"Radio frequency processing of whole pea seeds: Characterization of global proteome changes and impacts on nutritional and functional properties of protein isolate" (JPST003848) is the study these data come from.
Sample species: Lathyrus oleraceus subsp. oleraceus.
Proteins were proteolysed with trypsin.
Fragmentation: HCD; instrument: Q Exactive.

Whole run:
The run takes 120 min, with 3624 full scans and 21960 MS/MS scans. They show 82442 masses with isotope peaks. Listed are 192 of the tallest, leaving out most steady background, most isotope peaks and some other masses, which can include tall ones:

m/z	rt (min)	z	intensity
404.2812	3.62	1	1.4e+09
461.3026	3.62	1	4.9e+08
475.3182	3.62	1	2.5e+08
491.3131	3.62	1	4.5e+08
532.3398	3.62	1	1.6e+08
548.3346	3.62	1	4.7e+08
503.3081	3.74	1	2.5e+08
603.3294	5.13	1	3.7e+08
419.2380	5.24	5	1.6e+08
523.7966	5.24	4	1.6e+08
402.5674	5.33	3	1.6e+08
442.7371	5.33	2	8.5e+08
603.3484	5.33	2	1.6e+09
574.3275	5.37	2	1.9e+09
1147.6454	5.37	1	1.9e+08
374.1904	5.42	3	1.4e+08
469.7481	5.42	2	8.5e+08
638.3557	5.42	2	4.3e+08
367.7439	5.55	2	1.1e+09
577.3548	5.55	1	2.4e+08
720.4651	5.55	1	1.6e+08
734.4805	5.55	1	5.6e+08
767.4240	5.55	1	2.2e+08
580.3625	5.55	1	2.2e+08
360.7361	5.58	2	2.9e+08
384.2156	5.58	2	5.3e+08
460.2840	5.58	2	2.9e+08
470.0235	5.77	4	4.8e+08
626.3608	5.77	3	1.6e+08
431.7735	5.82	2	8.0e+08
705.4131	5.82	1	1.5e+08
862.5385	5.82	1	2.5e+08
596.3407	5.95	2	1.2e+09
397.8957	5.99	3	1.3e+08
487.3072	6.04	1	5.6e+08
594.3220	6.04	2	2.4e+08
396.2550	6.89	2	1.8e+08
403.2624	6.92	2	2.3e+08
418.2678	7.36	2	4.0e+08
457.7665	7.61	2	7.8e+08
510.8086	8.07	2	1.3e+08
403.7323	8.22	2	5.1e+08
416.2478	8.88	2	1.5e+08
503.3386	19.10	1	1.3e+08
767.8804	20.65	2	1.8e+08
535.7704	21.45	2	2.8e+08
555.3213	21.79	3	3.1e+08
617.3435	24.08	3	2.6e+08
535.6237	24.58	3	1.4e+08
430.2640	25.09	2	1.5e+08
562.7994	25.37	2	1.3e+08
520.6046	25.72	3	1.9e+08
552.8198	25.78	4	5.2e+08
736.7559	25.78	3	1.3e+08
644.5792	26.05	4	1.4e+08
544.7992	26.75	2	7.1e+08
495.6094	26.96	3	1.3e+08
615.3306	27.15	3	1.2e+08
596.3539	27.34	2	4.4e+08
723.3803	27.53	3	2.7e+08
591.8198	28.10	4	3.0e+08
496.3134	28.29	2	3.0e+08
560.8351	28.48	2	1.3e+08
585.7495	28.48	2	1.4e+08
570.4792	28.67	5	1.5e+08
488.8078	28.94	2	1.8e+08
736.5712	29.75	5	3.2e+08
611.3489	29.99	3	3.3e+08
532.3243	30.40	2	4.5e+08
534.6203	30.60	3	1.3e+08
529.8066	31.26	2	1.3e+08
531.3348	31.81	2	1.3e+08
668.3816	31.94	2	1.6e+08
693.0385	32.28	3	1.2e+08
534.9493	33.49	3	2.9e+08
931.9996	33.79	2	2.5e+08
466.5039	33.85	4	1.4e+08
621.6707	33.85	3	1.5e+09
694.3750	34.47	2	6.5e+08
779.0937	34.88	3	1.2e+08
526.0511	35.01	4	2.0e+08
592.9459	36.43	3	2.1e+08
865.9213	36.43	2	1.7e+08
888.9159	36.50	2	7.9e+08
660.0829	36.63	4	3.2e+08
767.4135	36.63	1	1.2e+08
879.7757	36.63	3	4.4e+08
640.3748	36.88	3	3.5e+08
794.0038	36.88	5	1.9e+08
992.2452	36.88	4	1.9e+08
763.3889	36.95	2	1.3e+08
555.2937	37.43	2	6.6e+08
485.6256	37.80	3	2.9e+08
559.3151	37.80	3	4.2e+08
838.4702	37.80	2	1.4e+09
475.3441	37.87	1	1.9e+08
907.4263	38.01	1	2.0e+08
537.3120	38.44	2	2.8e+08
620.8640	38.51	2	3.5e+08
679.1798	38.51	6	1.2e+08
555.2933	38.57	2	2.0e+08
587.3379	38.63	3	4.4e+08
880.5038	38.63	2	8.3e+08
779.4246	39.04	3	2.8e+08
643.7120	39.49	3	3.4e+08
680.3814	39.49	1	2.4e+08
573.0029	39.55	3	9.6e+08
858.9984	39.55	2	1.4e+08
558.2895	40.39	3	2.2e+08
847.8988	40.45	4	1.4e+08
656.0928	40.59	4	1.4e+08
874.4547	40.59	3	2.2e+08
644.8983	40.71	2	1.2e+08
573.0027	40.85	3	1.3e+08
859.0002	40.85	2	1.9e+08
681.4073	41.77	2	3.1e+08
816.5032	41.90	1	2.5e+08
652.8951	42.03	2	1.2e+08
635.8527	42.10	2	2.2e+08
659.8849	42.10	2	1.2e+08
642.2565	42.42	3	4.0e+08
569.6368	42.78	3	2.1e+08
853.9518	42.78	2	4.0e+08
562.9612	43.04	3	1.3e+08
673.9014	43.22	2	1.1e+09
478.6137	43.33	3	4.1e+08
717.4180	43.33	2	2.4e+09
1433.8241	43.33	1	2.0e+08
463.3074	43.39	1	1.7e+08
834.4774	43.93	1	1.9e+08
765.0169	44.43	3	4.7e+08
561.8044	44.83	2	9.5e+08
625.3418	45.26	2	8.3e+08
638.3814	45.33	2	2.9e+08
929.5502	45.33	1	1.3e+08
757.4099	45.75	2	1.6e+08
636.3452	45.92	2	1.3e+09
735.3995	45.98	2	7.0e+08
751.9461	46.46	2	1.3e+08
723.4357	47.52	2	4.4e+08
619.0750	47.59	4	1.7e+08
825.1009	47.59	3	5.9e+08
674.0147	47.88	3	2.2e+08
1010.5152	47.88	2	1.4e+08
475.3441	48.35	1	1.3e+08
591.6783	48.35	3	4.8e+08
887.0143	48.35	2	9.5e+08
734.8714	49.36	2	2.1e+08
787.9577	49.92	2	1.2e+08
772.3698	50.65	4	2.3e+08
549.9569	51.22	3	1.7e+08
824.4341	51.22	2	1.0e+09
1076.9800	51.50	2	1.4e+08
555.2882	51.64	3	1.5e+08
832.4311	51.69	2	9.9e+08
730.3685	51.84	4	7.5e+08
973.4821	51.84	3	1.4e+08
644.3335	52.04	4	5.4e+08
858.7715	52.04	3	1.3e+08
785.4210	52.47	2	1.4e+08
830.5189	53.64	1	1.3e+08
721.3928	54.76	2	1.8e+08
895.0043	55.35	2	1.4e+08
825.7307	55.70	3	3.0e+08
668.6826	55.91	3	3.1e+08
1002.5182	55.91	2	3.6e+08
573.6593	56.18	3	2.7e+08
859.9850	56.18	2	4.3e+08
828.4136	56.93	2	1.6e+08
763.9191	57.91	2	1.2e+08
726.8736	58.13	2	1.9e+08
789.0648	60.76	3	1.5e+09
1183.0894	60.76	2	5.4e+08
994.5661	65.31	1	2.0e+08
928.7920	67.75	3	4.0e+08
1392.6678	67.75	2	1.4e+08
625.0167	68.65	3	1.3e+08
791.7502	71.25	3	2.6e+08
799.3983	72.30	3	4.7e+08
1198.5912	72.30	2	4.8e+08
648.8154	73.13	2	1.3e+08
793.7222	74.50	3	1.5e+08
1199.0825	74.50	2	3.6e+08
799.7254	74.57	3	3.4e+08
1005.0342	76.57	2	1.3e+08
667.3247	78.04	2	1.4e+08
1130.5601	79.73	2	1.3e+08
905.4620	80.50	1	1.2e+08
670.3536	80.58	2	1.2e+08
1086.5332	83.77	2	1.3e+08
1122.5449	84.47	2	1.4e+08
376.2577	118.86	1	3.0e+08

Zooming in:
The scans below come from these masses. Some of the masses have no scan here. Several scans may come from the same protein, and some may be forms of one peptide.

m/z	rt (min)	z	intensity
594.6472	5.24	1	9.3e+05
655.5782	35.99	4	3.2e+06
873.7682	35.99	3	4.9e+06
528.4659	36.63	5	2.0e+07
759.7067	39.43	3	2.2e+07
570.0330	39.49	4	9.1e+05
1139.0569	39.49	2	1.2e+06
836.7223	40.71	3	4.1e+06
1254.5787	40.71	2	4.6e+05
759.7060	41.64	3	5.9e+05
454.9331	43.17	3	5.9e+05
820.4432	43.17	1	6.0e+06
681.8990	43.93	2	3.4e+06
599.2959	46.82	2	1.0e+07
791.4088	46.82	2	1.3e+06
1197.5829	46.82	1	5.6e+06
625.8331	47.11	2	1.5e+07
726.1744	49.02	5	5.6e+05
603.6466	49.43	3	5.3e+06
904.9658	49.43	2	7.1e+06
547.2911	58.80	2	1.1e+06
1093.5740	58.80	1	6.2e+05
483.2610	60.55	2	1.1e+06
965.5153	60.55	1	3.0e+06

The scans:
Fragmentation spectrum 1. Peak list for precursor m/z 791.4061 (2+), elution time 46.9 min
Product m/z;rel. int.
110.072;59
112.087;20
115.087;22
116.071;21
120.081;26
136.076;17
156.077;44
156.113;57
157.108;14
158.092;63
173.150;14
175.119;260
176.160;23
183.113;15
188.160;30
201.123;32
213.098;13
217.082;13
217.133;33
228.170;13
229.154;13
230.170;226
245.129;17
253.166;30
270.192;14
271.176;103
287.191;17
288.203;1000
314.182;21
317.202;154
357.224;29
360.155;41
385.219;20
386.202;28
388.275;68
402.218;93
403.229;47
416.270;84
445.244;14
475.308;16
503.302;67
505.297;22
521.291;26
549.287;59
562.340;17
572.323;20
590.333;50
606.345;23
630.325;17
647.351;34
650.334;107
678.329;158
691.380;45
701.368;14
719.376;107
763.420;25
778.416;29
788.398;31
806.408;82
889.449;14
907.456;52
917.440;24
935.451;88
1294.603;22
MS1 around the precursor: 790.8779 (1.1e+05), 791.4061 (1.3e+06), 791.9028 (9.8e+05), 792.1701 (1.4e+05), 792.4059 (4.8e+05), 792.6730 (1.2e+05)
Top candidate: [+229.1629]-SVSSESEPFN[+0.9840]LR
Confidence in the match: 99%
Fragment ions: {"y1": 175.119, "y2": 288.203, "y3": 403.229, "y5": 647.351, "b1": 317.202, "b2": 416.270, "b3": 503.302, "b4": 590.333, "b5": 719.376, "b6": 806.408, "b7": 935.451, "b10": 1294.603, "y1-H2O": 157.108, "y1-NH3": 158.092, "y2-H2O": 270.192, "y2-NH3": 271.176, "y3-H2O": 385.219, "y3-NH3": 386.202, "y5-NH3": 630.325, "b4-H2O": 572.323, "b5-H2O": 701.368, "b6-H2O": 788.398, "b7-H2O": 917.440, "a2": 388.275, "a3": 475.308, "a4": 562.340, "a5": 691.380, "a6": 778.416, "a7": 907.456, "internal SE": 217.082, "internal PF-CO": 217.133, "internal PF": 245.129, "internal PFN[+0.9840]": 360.155, "immonium R-NH3": 112.087, "immonium F": 120.081, "tag ion": 230.170}

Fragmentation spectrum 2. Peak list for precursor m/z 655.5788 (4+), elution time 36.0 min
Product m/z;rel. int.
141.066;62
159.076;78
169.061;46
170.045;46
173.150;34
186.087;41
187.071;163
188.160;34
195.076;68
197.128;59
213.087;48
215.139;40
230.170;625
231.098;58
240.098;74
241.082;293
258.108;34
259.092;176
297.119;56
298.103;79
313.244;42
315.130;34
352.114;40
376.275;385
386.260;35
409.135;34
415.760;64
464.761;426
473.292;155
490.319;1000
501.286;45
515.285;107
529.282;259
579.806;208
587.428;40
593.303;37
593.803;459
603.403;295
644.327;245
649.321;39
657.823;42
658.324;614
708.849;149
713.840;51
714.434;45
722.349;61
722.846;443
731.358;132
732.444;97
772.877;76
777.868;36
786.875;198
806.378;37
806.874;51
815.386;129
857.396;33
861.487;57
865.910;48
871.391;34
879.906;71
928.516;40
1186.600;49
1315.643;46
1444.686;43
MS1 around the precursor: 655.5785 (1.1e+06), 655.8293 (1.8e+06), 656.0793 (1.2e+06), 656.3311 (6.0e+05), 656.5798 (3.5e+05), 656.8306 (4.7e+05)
Top candidate: [+229.1629]-K[+229.1629]ED[-18.0106]DEEEEQGEEEINK[+229.1629]
Confidence in the match: 35%
Alternatives: [+229.1629]-K[+229.1629]EDD[-18.0106]EEEEQGEEEINK[+229.1629] (35%); [+229.1629]-K[+229.1629]E[-18.0106]DDEEEEQGEEEINK[+229.1629] (15%)
The peaks do not settle the modification site.
Fragment ions (top candidate): {"y1": 376.275, "y2": 490.319, "y3": 603.403, "y4": 732.444, "y5": 861.487, "b1": 587.428, "b4": 928.516, "b4²⁺": 464.761, "b5²⁺": 529.282, "b6": 1186.600, "b6²⁺": 593.803, "b7": 1315.643, "b7²⁺": 658.324, "b8": 1444.686, "b8²⁺": 722.846, "b9²⁺": 786.875, "b10²⁺": 815.386, "b11²⁺": 879.906, "y2-NH3": 473.292, "y4-H2O": 714.434, "b7-H2O²⁺": 649.321, "b8-H2O²⁺": 713.840, "b9-H2O²⁺": 777.868, "b10-H2O²⁺": 806.378, "b10-NH3²⁺": 806.874, "b11-NH3²⁺": 871.391, "internal GE-CO": 159.076, "internal GE-H2O": 169.061, "internal QG": 186.087, "internal GE": 187.071, "internal EE-CO": 231.098, "internal EQ-H2O": 240.098, "internal EE-H2O": 241.082, "internal EQ": 258.108, "internal EE": 259.092, "internal EQG-H2O": 297.119, "internal EQG": 315.130, "tag ion": 230.170}

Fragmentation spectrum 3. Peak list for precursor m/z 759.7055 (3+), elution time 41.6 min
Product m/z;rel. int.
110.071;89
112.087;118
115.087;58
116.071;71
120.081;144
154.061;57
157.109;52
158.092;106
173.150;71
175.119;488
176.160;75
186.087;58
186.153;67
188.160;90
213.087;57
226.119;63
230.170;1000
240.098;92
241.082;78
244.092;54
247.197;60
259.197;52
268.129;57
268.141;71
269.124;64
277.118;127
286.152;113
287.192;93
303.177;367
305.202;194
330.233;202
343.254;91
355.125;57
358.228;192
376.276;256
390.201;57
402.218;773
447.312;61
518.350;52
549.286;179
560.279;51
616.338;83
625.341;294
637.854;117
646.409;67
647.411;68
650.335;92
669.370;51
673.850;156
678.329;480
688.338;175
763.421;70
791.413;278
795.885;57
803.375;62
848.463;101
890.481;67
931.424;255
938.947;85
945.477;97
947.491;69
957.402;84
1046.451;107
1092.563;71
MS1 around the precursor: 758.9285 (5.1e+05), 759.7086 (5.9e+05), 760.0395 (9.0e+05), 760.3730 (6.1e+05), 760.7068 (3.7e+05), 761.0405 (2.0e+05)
Top candidate: [+229.1629]-GDFELVGQRN[+0.9840]ENQQEQR
Confidence in the match: 85%
Fragment ions: {"y1": 175.119, "y2": 303.177, "y4": 560.279, "y5": 688.338, "y7": 931.424, "y8": 1046.451, "b1": 287.192, "b2": 402.218, "b3": 549.286, "b4": 678.329, "b5": 791.413, "b6": 890.481, "b9²⁺": 616.338, "b10²⁺": 673.850, "y1-H2O": 157.109, "y1-NH3": 158.092, "y2-NH3": 286.152, "a1": 259.197, "a4": 650.335, "a5": 763.421, "internal GQ": 186.087, "internal EN": 244.092, "internal FE": 277.118, "internal FEL": 390.201, "immonium R-NH3": 112.087, "immonium F": 120.081, "tag ion": 230.170}

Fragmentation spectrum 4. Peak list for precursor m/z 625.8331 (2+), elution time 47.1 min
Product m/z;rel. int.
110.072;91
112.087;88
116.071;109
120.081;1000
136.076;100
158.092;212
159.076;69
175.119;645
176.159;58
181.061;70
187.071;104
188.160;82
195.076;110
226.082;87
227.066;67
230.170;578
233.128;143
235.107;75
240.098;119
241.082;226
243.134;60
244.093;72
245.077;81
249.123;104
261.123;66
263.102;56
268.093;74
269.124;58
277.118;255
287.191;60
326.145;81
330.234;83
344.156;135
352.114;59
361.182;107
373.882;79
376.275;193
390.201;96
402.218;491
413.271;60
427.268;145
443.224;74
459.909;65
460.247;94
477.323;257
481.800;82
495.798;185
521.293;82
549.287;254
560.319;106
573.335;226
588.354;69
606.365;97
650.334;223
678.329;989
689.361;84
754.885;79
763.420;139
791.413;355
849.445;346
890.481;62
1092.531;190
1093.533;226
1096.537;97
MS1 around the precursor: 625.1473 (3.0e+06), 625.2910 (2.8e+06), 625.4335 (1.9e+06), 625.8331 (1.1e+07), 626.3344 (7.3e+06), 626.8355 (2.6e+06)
Compared with scan 3, the neutral mass is about 1026.44 Da lighter. Recurring here: that scan's b1, b2, b3, b4, b5, b6 and y1.
Top candidate: [+229.1629]-GDFELVGQ[+0.9840]R
Confidence in the match: 98%
Fragment ions: {"y1": 175.119, "y3": 361.182, "y4": 460.247, "y5": 573.335, "y7": 849.445, "b1": 287.191, "b2": 402.218, "b3": 549.287, "b4": 678.329, "b5": 791.413, "b6": 890.481, "y1-NH3": 158.092, "y3-NH3": 344.156, "y4-NH3": 443.224, "a3": 521.293, "a4": 650.334, "a5": 763.420, "internal GQ[+0.9840]-CO": 159.076, "internal GQ[+0.9840]": 187.071, "internal DF-CO": 235.107, "internal EL": 243.134, "internal FE-CO": 249.123, "internal DF": 263.102, "internal FE": 277.118, "internal FEL": 390.201, "immonium R-NH3": 112.087, "immonium F": 120.081, "tag ion": 230.170}

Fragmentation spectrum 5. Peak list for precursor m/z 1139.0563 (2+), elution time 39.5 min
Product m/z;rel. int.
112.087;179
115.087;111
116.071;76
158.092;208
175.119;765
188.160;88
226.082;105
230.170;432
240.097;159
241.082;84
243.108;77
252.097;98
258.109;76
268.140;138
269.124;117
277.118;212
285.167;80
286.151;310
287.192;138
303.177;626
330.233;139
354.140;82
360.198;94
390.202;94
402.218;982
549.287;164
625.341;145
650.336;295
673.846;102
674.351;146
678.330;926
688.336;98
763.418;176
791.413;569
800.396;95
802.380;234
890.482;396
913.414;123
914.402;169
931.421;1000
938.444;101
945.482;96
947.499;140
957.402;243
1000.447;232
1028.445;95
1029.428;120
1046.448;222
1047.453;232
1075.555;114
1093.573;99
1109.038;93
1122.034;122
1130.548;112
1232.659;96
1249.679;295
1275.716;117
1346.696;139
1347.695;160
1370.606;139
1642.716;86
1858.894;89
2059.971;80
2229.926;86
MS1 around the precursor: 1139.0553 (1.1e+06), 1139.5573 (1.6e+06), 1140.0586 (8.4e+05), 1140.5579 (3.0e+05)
Same neutral mass as scan 3, in a different charge state, but 2 min earlier. The peaks in common include that scan's b5, b6, b10²⁺, y1, y2, y5, y7 and y8.
Top candidate: [+229.1629]-GDFELVGQRN[+0.9840]ENQQEQR
Confidence in the match: 90%
Fragment ions: {"y1": 175.119, "y2": 303.177, "y5": 688.336, "y6": 802.380, "y7": 931.421, "y8": 1046.448, "y13²⁺": 800.396, "y15²⁺": 938.444, "b1": 287.192, "b2": 402.218, "b3": 549.287, "b4": 678.330, "b5": 791.413, "b6": 890.482, "b7": 947.499, "b8": 1075.555, "b10": 1346.696, "b10²⁺": 673.846, "y1-NH3": 158.092, "y2-H2O": 285.167, "y2-NH3": 286.151, "y7-H2O": 913.414, "y7-NH3": 914.402, "y8-H2O": 1028.445, "y8-NH3": 1029.428, "y11-NH3": 1370.606, "a4": 650.336, "a5": 763.418, "precursor-NH3²⁺": 1130.548, "internal QE-H2O": 240.097, "internal NQ": 243.108, "internal QE": 258.109, "internal FE": 277.118, "internal FEL": 390.202, "immonium R-NH3": 112.087, "tag ion": 230.170, "b10²⁺ 13C": 674.351, "y8 13C": 1047.453, "b10 13C": 1347.695}

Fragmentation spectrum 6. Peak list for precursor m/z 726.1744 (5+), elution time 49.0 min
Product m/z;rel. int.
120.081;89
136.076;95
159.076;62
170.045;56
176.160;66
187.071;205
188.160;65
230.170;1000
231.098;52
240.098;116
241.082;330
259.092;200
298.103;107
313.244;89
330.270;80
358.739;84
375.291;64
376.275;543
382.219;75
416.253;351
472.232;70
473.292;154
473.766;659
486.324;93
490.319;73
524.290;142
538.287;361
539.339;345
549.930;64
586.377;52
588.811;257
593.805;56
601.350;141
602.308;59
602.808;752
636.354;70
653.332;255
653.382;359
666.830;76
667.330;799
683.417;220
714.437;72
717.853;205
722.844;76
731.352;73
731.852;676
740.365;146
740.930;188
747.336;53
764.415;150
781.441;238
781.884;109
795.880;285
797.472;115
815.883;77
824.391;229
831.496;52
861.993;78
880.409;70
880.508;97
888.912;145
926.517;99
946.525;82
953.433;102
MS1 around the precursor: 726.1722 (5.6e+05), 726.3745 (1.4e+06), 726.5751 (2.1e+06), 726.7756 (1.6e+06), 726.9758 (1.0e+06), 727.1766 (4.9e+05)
Top candidate: [+229.1629]-K[+229.1629]EDDEEEEQGEEEINK[+229.1629]QVQNYK[+229.1629]
Confidence in the match: 99%
Fragment ions: {"y1": 376.275, "y2": 539.339, "y3": 653.382, "y4": 781.441, "y5": 880.508, "y7²⁺": 683.417, "b2²⁺": 358.739, "b3": 831.496, "b3²⁺": 416.253, "b4": 946.525, "b4²⁺": 473.766, "b5²⁺": 538.287, "b6²⁺": 602.808, "b7²⁺": 667.330, "b8²⁺": 731.852, "b9²⁺": 795.880, "b10²⁺": 824.391, "b11²⁺": 888.912, "b12²⁺": 953.433, "y3-NH3": 636.354, "y4-NH3": 764.415, "b6-H2O²⁺": 593.805, "b8-H2O²⁺": 722.844, "b10-NH3²⁺": 815.883, "internal GE-CO": 159.076, "internal GE": 187.071, "internal EE-CO": 231.098, "internal EE-H2O": 241.082, "internal EE": 259.092, "internal K[+229.1629]Q": 486.324, "internal EINK[+229.1629]": 714.437, "immonium Y": 136.076, "tag ion": 230.170}

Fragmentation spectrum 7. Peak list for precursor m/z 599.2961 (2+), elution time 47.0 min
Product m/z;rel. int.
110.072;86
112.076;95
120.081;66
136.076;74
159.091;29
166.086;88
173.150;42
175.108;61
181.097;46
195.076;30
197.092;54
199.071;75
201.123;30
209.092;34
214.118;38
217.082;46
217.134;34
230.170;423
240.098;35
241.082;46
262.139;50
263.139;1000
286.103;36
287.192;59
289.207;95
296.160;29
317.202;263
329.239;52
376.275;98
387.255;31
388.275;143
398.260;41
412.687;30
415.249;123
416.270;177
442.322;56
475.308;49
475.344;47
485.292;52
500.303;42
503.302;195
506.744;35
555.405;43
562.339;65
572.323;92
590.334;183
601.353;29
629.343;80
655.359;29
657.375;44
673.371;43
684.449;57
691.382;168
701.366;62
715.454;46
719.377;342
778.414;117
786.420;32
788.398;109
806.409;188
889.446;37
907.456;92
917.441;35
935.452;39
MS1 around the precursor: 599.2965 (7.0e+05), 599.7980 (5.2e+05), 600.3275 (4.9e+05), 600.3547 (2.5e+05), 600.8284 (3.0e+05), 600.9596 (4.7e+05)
Compared with scan 1, the neutral mass is about 384.22 Da lighter. The two peak together, so the shorter may have broken off the longer in the ion source. Shared peaks include that scan's b1, b2, b3, b4, b5, b6 and b7. Moved by the same mass: scan 1's y5 to 263.139 (y2 here).
Top candidate: [+229.1629]-SVSSESEPF
Confidence in the match: 99%
Fragment ions: {"y1": 166.086, "y2": 263.139, "b1": 317.202, "b2": 416.270, "b3": 503.302, "b4": 590.334, "b5": 719.377, "b6": 806.409, "b7": 935.452, "b2-H2O": 398.260, "b3-H2O": 485.292, "b4-H2O": 572.323, "b5-H2O": 701.366, "b6-H2O": 788.398, "b7-H2O": 917.441, "a1": 289.207, "a2": 388.275, "a3": 475.308, "a4": 562.339, "a5": 691.382, "a6": 778.414, "a7": 907.456, "internal SE-H2O": 199.071, "internal SE": 217.082, "immonium F": 120.081, "tag ion": 230.170}

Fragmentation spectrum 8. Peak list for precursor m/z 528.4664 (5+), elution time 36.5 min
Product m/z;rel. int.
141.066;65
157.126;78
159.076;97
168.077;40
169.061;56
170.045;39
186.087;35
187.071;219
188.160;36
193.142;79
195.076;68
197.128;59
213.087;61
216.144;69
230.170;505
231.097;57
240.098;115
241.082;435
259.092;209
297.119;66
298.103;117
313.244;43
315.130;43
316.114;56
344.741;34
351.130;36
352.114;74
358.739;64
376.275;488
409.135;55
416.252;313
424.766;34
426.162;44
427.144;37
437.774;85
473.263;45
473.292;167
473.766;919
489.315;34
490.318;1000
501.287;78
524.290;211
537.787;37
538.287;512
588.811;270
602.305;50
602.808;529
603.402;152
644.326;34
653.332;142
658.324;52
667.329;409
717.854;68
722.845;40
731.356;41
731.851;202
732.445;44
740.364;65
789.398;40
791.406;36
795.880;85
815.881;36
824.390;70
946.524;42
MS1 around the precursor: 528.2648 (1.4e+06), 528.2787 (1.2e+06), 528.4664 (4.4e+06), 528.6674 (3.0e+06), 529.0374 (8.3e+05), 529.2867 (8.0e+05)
Top candidate: [+229.1629]-K[+229.1629]EDDEEEEQGEEEINK[+229.1629] via the M+1 peak
Confidence in the match: 99%
Fragment ions: {"y1": 376.275, "y2": 490.318, "y3": 603.402, "y4": 732.445, "b2²⁺": 358.739, "b3²⁺": 416.252, "b4": 946.524, "b4²⁺": 473.766, "b5²⁺": 538.287, "b6²⁺": 602.808, "b7²⁺": 667.329, "b8²⁺": 731.851, "b9²⁺": 795.880, "b10²⁺": 824.390, "y2-NH3": 473.292, "b7-H2O²⁺": 658.324, "b8-H2O²⁺": 722.845, "b10-NH3²⁺": 815.881, "internal GE-CO": 159.076, "internal GE-H2O": 169.061, "internal QG": 186.087, "internal GE": 187.071, "internal EE-CO": 231.097, "internal EE-H2O": 241.082, "internal EE": 259.092, "internal EQG-H2O": 297.119, "internal GEE-H2O": 298.103, "internal EQG": 315.130, "internal GEE": 316.114, "tag ion": 230.170}

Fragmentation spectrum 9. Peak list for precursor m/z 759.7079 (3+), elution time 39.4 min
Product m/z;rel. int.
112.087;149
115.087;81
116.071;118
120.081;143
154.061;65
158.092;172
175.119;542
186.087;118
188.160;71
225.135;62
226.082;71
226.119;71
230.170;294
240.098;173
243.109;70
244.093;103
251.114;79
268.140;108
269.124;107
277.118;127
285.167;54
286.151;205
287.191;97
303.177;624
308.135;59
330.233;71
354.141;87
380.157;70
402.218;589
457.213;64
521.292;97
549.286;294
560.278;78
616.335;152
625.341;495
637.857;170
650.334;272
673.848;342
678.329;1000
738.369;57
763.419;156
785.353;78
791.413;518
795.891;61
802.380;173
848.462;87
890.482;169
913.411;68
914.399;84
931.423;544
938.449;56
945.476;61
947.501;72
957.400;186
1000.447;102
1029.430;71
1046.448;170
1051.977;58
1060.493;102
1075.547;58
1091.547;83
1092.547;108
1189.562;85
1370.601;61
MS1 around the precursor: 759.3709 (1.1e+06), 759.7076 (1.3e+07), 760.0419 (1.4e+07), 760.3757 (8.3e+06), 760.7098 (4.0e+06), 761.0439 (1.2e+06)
Same neutral mass as scan 5, at another charge and at about the same time. The peaks in common include scan 5's b7, b10²⁺, y1, y2, y6, y7, y8 and y15²⁺.
Top candidate: [+229.1629]-GDFELVGQRN[+0.9840]ENQQEQR
Confidence in the match: 99%
Fragment ions: {"y1": 175.119, "y2": 303.177, "y4": 560.278, "y6": 802.380, "y7": 931.423, "y8": 1046.448, "y15²⁺": 938.449, "b1": 287.191, "b2": 402.218, "b3": 549.286, "b4": 678.329, "b5": 791.413, "b6": 890.482, "b7": 947.501, "b9²⁺": 616.335, "b10²⁺": 673.848, "b11²⁺": 738.369, "y1-NH3": 158.092, "y2-H2O": 285.167, "y2-NH3": 286.151, "y6-NH3": 785.353, "y7-H2O": 913.411, "y7-NH3": 914.399, "y7-H2O²⁺": 457.213, "y8-NH3": 1029.430, "y11-NH3": 1370.601, "a3": 521.292, "a4": 650.334, "a5": 763.419, "internal GQ": 186.087, "internal EN-H2O": 226.082, "internal NQ": 243.109, "internal EN": 244.093, "internal FE": 277.118, "immonium R-NH3": 112.087, "immonium F": 120.081, "tag ion": 230.170}

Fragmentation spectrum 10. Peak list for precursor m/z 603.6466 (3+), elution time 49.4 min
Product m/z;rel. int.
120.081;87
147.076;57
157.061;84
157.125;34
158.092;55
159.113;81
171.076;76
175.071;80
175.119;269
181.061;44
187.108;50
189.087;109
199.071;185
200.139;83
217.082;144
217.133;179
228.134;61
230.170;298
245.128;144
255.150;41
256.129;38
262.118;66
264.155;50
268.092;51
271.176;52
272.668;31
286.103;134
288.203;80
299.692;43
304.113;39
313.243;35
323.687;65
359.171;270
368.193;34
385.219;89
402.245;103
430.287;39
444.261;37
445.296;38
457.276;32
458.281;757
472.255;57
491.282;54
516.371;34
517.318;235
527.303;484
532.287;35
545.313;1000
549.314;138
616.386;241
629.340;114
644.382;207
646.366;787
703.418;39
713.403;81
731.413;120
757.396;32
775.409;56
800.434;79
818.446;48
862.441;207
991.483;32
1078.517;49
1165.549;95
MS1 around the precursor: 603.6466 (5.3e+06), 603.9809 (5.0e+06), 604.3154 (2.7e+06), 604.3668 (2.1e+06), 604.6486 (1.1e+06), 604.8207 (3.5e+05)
Top candidate: [+229.1629]-K[+100.0160]SVSSESEPFNLR
Confidence in the match: 90%
Fragment ions: {"y1": 175.119, "y2": 288.203, "y3": 402.245, "y4": 549.314, "y5": 646.366, "y5²⁺": 323.687, "y6": 775.409, "y7": 862.441, "y8": 991.483, "y9": 1078.517, "y10": 1165.549, "b1": 458.281, "b2": 545.313, "b3": 644.382, "b4": 731.413, "b5": 818.446, "y1-NH3": 158.092, "y2-NH3": 271.176, "y3-NH3": 385.219, "y4-NH3": 532.287, "y5-NH3": 629.340, "y6-H2O": 757.396, "b2-H2O": 527.303, "b2-H2O²⁺": 264.155, "b4-H2O": 713.403, "b5-H2O": 800.434, "a1": 430.287, "a2": 517.318, "a3": 616.386, "a4": 703.418, "internal SS-CO": 147.076, "internal SS-H2O": 157.061, "internal SV-CO": 159.113, "internal SS": 175.071, "internal SV": 187.108, "internal SE-CO": 189.087, "internal SE-H2O": 199.071, "internal NL-CO": 200.139, "internal SE": 217.082, "internal PF-CO": 217.133, "internal NL": 228.134, "internal PF": 245.128, "internal FN": 262.118, "internal SSE-H2O": 286.103, "internal SSE": 304.113, "internal PFN": 359.171, "internal PFNL": 472.255, "immonium F": 120.081, "tag ion": 230.170}

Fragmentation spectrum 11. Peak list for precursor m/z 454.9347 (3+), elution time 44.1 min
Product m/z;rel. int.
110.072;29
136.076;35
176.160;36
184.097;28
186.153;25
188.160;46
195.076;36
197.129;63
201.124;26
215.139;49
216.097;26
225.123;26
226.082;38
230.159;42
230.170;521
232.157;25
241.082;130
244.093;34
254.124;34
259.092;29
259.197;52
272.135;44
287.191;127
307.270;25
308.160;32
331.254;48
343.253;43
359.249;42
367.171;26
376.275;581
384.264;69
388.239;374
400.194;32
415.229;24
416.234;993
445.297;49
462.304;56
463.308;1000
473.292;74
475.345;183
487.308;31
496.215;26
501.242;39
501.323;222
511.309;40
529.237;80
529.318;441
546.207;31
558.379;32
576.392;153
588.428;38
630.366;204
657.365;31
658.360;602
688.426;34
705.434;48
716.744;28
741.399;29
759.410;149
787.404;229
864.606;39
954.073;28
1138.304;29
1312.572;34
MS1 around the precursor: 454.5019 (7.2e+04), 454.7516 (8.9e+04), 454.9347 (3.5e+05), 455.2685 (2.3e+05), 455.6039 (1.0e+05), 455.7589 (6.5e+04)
Top candidate: [+229.1629]-GQ[+0.9840]IEELSK[+229.1629]
Confidence in the match: 99%
Fragment ions: {"y1": 376.275, "y2": 463.308, "y2²⁺": 232.157, "y3": 576.392, "y4": 705.434, "b1": 287.191, "b2": 416.234, "b3": 529.318, "b4": 658.360, "b5": 787.404, "y1-NH3": 359.249, "y2-H2O": 445.297, "y3-H2O": 558.379, "b3-H2O": 511.309, "a1": 259.197, "a2": 388.239, "a3": 501.323, "a4": 630.366, "a5": 759.410, "internal LS": 201.124, "internal EE-H2O": 241.082, "internal EE": 259.092, "tag ion": 230.170}

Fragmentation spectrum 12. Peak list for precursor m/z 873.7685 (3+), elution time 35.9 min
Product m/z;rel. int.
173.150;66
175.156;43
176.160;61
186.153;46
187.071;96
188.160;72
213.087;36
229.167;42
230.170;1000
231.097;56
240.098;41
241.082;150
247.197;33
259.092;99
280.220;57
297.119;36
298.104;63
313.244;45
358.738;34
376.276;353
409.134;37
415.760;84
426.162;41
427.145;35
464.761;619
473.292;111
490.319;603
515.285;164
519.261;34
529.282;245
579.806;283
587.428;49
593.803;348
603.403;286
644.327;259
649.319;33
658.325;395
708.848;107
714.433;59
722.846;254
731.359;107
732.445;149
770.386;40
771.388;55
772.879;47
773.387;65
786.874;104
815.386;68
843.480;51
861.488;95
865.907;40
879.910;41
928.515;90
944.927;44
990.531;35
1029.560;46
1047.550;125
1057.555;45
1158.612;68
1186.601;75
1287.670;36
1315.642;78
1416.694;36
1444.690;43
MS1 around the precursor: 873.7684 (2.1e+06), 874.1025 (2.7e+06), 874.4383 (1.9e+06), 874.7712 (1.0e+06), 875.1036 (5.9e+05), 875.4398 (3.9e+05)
Top candidate: no confident match

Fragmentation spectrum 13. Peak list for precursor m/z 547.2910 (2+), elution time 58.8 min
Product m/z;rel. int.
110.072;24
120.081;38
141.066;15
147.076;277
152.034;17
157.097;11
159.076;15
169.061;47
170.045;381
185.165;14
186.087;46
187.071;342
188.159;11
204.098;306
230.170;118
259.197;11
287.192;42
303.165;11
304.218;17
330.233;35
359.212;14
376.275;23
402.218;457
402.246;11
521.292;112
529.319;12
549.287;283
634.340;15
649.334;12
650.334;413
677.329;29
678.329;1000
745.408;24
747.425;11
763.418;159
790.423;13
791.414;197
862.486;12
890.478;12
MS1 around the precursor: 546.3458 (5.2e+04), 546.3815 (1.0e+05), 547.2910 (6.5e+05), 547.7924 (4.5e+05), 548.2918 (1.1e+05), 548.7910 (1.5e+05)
Against scan 4, this peptide measures about 157.08 Da lighter. The peaks in common include that scan's b1, b2, b3, b4, b5 and b6. Moved by the same mass: that scan's y3 to 204.098 (y2 here), y4 to 303.165 (y3 here).
Top candidate: [+229.1629]-GDFELVGQ
Confidence in the match: 99%
Fragment ions: {"y1": 147.076, "y2": 204.098, "y3": 303.165, "b1": 287.192, "b2": 402.218, "b3": 549.287, "b4": 678.329, "b5": 791.414, "b6": 890.478, "y2-H2O": 186.087, "y2-NH3": 187.071, "a1": 259.197, "a3": 521.292, "a4": 650.334, "a5": 763.418, "a6": 862.486, "internal VG": 157.097, "immonium F": 120.081, "tag ion": 230.170}

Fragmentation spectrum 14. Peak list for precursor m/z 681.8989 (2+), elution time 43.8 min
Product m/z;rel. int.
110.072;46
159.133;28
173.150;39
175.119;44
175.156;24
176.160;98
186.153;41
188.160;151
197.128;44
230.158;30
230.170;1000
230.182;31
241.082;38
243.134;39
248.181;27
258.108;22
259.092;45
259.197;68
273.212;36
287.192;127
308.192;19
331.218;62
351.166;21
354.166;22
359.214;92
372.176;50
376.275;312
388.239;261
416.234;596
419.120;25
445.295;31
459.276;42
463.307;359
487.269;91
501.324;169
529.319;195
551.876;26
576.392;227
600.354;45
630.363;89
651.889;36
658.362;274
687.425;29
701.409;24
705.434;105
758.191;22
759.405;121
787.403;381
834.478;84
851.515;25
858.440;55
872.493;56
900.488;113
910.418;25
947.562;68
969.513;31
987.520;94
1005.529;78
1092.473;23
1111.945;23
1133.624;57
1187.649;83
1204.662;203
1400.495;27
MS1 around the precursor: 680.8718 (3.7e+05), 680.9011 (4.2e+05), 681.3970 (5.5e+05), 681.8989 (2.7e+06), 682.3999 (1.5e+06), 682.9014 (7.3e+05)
The same neutral mass as scan 11, in a different charge state and at about the same time. The peaks in common include scan 11's b2, b3, b4, b5, y1, y2, y3 and y4.
Top candidate: [+229.1629]-GQ[+0.9840]IEELSK[+229.1629]
Confidence in the match: 99%
Fragment ions: {"y1": 376.275, "y2": 463.307, "y3": 576.392, "y4": 705.434, "y5": 834.478, "y6": 947.562, "b1": 287.192, "b2": 416.234, "b3": 529.319, "b4": 658.362, "b5": 787.403, "b6": 900.488, "b7": 987.520, "y2-H2O": 445.295, "y4-H2O": 687.425, "b7-H2O": 969.513, "a1": 259.197, "a2": 388.239, "a3": 501.324, "a4": 630.363, "a5": 759.405, "a6": 872.493, "internal EE-H2O": 241.082, "internal Q[+0.9840]I": 243.134, "internal EE": 259.092, "internal Q[+0.9840]IE-H2O": 354.166, "internal Q[+0.9840]IE": 372.176, "tag ion": 230.170}

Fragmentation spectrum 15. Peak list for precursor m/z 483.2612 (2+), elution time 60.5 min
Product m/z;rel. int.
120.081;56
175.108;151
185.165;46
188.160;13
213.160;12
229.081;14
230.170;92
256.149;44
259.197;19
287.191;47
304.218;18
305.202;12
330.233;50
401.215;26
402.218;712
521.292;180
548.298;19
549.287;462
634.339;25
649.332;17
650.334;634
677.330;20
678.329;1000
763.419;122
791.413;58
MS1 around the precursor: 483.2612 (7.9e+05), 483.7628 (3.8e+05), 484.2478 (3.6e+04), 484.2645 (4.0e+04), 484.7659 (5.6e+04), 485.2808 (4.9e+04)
Compared with scan 13, this peptide measures about 128.06 Da lighter. Recurring here: scan 13's b1, b2, b3, b4 and b5. Shifted by that mass: that scan's y3 to 175.108 (y2 here).
Top candidate: [+229.1629]-GDFELVG
Confidence in the match: 95%
Fragment ions: {"y2": 175.108, "b1": 287.191, "b2": 402.218, "b3": 549.287, "b4": 678.329, "b5": 791.413, "a1": 259.197, "a3": 521.292, "a4": 650.334, "a5": 763.419, "internal LV-CO": 185.165, "internal LV": 213.160, "immonium F": 120.081, "tag ion": 230.170}

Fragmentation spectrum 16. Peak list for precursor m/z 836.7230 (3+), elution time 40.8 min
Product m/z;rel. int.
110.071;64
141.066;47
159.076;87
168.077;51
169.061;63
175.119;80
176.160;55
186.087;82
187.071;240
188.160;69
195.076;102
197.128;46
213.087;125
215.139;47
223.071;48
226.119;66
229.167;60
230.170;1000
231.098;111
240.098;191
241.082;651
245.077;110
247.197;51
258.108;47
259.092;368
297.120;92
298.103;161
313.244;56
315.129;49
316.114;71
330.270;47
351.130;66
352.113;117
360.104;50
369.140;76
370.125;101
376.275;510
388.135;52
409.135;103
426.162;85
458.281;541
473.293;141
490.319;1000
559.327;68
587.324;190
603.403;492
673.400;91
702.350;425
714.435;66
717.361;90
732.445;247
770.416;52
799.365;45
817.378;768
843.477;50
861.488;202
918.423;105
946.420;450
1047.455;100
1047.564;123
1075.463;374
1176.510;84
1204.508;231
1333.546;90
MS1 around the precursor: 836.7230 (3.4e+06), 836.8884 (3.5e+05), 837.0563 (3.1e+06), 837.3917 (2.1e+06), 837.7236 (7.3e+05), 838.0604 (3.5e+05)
Top candidate: [+229.1629]-K[+100.0160]EDDEEEEQGEEEINK[+229.1629]
Confidence in the match: 90%
Fragment ions: {"y1": 376.275, "y2": 490.319, "y3": 603.403, "y4": 732.445, "y5": 861.488, "b1": 458.281, "b2": 587.324, "b3": 702.350, "b4": 817.378, "b5": 946.420, "b6": 1075.463, "b7": 1204.508, "b8": 1333.546, "y2-NH3": 473.293, "y4-H2O": 714.435, "y5-H2O": 843.477, "b4-H2O": 799.365, "a2": 559.327, "a5": 918.423, "a7": 1176.510, "internal GE-CO": 159.076, "internal GE-H2O": 169.061, "internal QG": 186.087, "internal GE": 187.071, "internal EE-CO": 231.098, "internal EQ-H2O": 240.098, "internal EE-H2O": 241.082, "internal ED": 245.077, "internal EQ": 258.108, "internal EE": 259.092, "internal EQG-H2O": 297.120, "internal GEE-H2O": 298.103, "internal EQG": 315.129, "internal GEE": 316.114, "internal EDD": 360.104, "internal EEE-H2O": 370.125, "internal EEE": 388.135, "tag ion": 230.170}

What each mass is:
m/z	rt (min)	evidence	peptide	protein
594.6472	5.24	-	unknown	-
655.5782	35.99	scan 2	[+229.1629]-K[+229.1629]ED[-18.0106]DEEEEQGEEEINK[+229.1629] (site uncertain)	Vicilin (P13918)
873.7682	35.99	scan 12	unknown	-
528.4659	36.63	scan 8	[+229.1629]-K[+229.1629]EDDEEEEQGEEEINK[+229.1629] via the M+1 peak	Vicilin (P13918)
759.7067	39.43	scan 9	[+229.1629]-GDFELVGQRN[+0.9840]ENQQEQR	Vicilin (P13918)
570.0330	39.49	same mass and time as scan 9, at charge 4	[+229.1629]-GDFELVGQRN[+0.9840]ENQQEQR	Vicilin (P13918)
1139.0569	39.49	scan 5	[+229.1629]-GDFELVGQRN[+0.9840]ENQQEQR	Vicilin (P13918)
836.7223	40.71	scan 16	[+229.1629]-K[+100.0160]EDDEEEEQGEEEINK[+229.1629]	Vicilin (P13918)
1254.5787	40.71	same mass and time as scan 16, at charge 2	[+229.1629]-K[+100.0160]EDDEEEEQGEEEINK[+229.1629]	Vicilin (P13918)
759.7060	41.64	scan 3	[+229.1629]-GDFELVGQRN[+0.9840]ENQQEQR	Vicilin (P13918)
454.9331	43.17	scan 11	[+229.1629]-GQ[+0.9840]IEELSK[+229.1629]	Vicilin (P13918)
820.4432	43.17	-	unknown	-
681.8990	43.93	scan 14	[+229.1629]-GQ[+0.9840]IEELSK[+229.1629]	Vicilin (P13918)
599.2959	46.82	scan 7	[+229.1629]-SVSSESEPF	Vicilin (P13918)
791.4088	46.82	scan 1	[+229.1629]-SVSSESEPFN[+0.9840]LR	Vicilin (P13918)
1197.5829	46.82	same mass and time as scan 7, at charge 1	[+229.1629]-SVSSESEPF	Vicilin (P13918)
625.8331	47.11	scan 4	[+229.1629]-GDFELVGQ[+0.9840]R	Vicilin (P13918)
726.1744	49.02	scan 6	[+229.1629]-K[+229.1629]EDDEEEEQGEEEINK[+229.1629]QVQNYK[+229.1629]	Vicilin (P13918)
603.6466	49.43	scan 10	[+229.1629]-K[+100.0160]SVSSESEPFNLR	Vicilin (P13918)
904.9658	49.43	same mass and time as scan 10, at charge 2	[+229.1629]-K[+100.0160]SVSSESEPFNLR	Vicilin (P13918)
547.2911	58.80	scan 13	[+229.1629]-GDFELVGQ	Vicilin (P13918)
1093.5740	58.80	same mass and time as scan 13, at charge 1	[+229.1629]-GDFELVGQ	Vicilin (P13918)
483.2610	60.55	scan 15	[+229.1629]-GDFELVG	Vicilin (P13918)
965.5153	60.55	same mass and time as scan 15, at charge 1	[+229.1629]-GDFELVG	Vicilin (P13918)

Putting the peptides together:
- Scans 1, 2, 3, 4, 5, 6, 7, 8, 9, 10, 11, 13, 14, 15 and 16: 10 peptides of Vicilin (P13918). These scans cover residues 230-237, 245-257 and 318-356 of its 459 residues.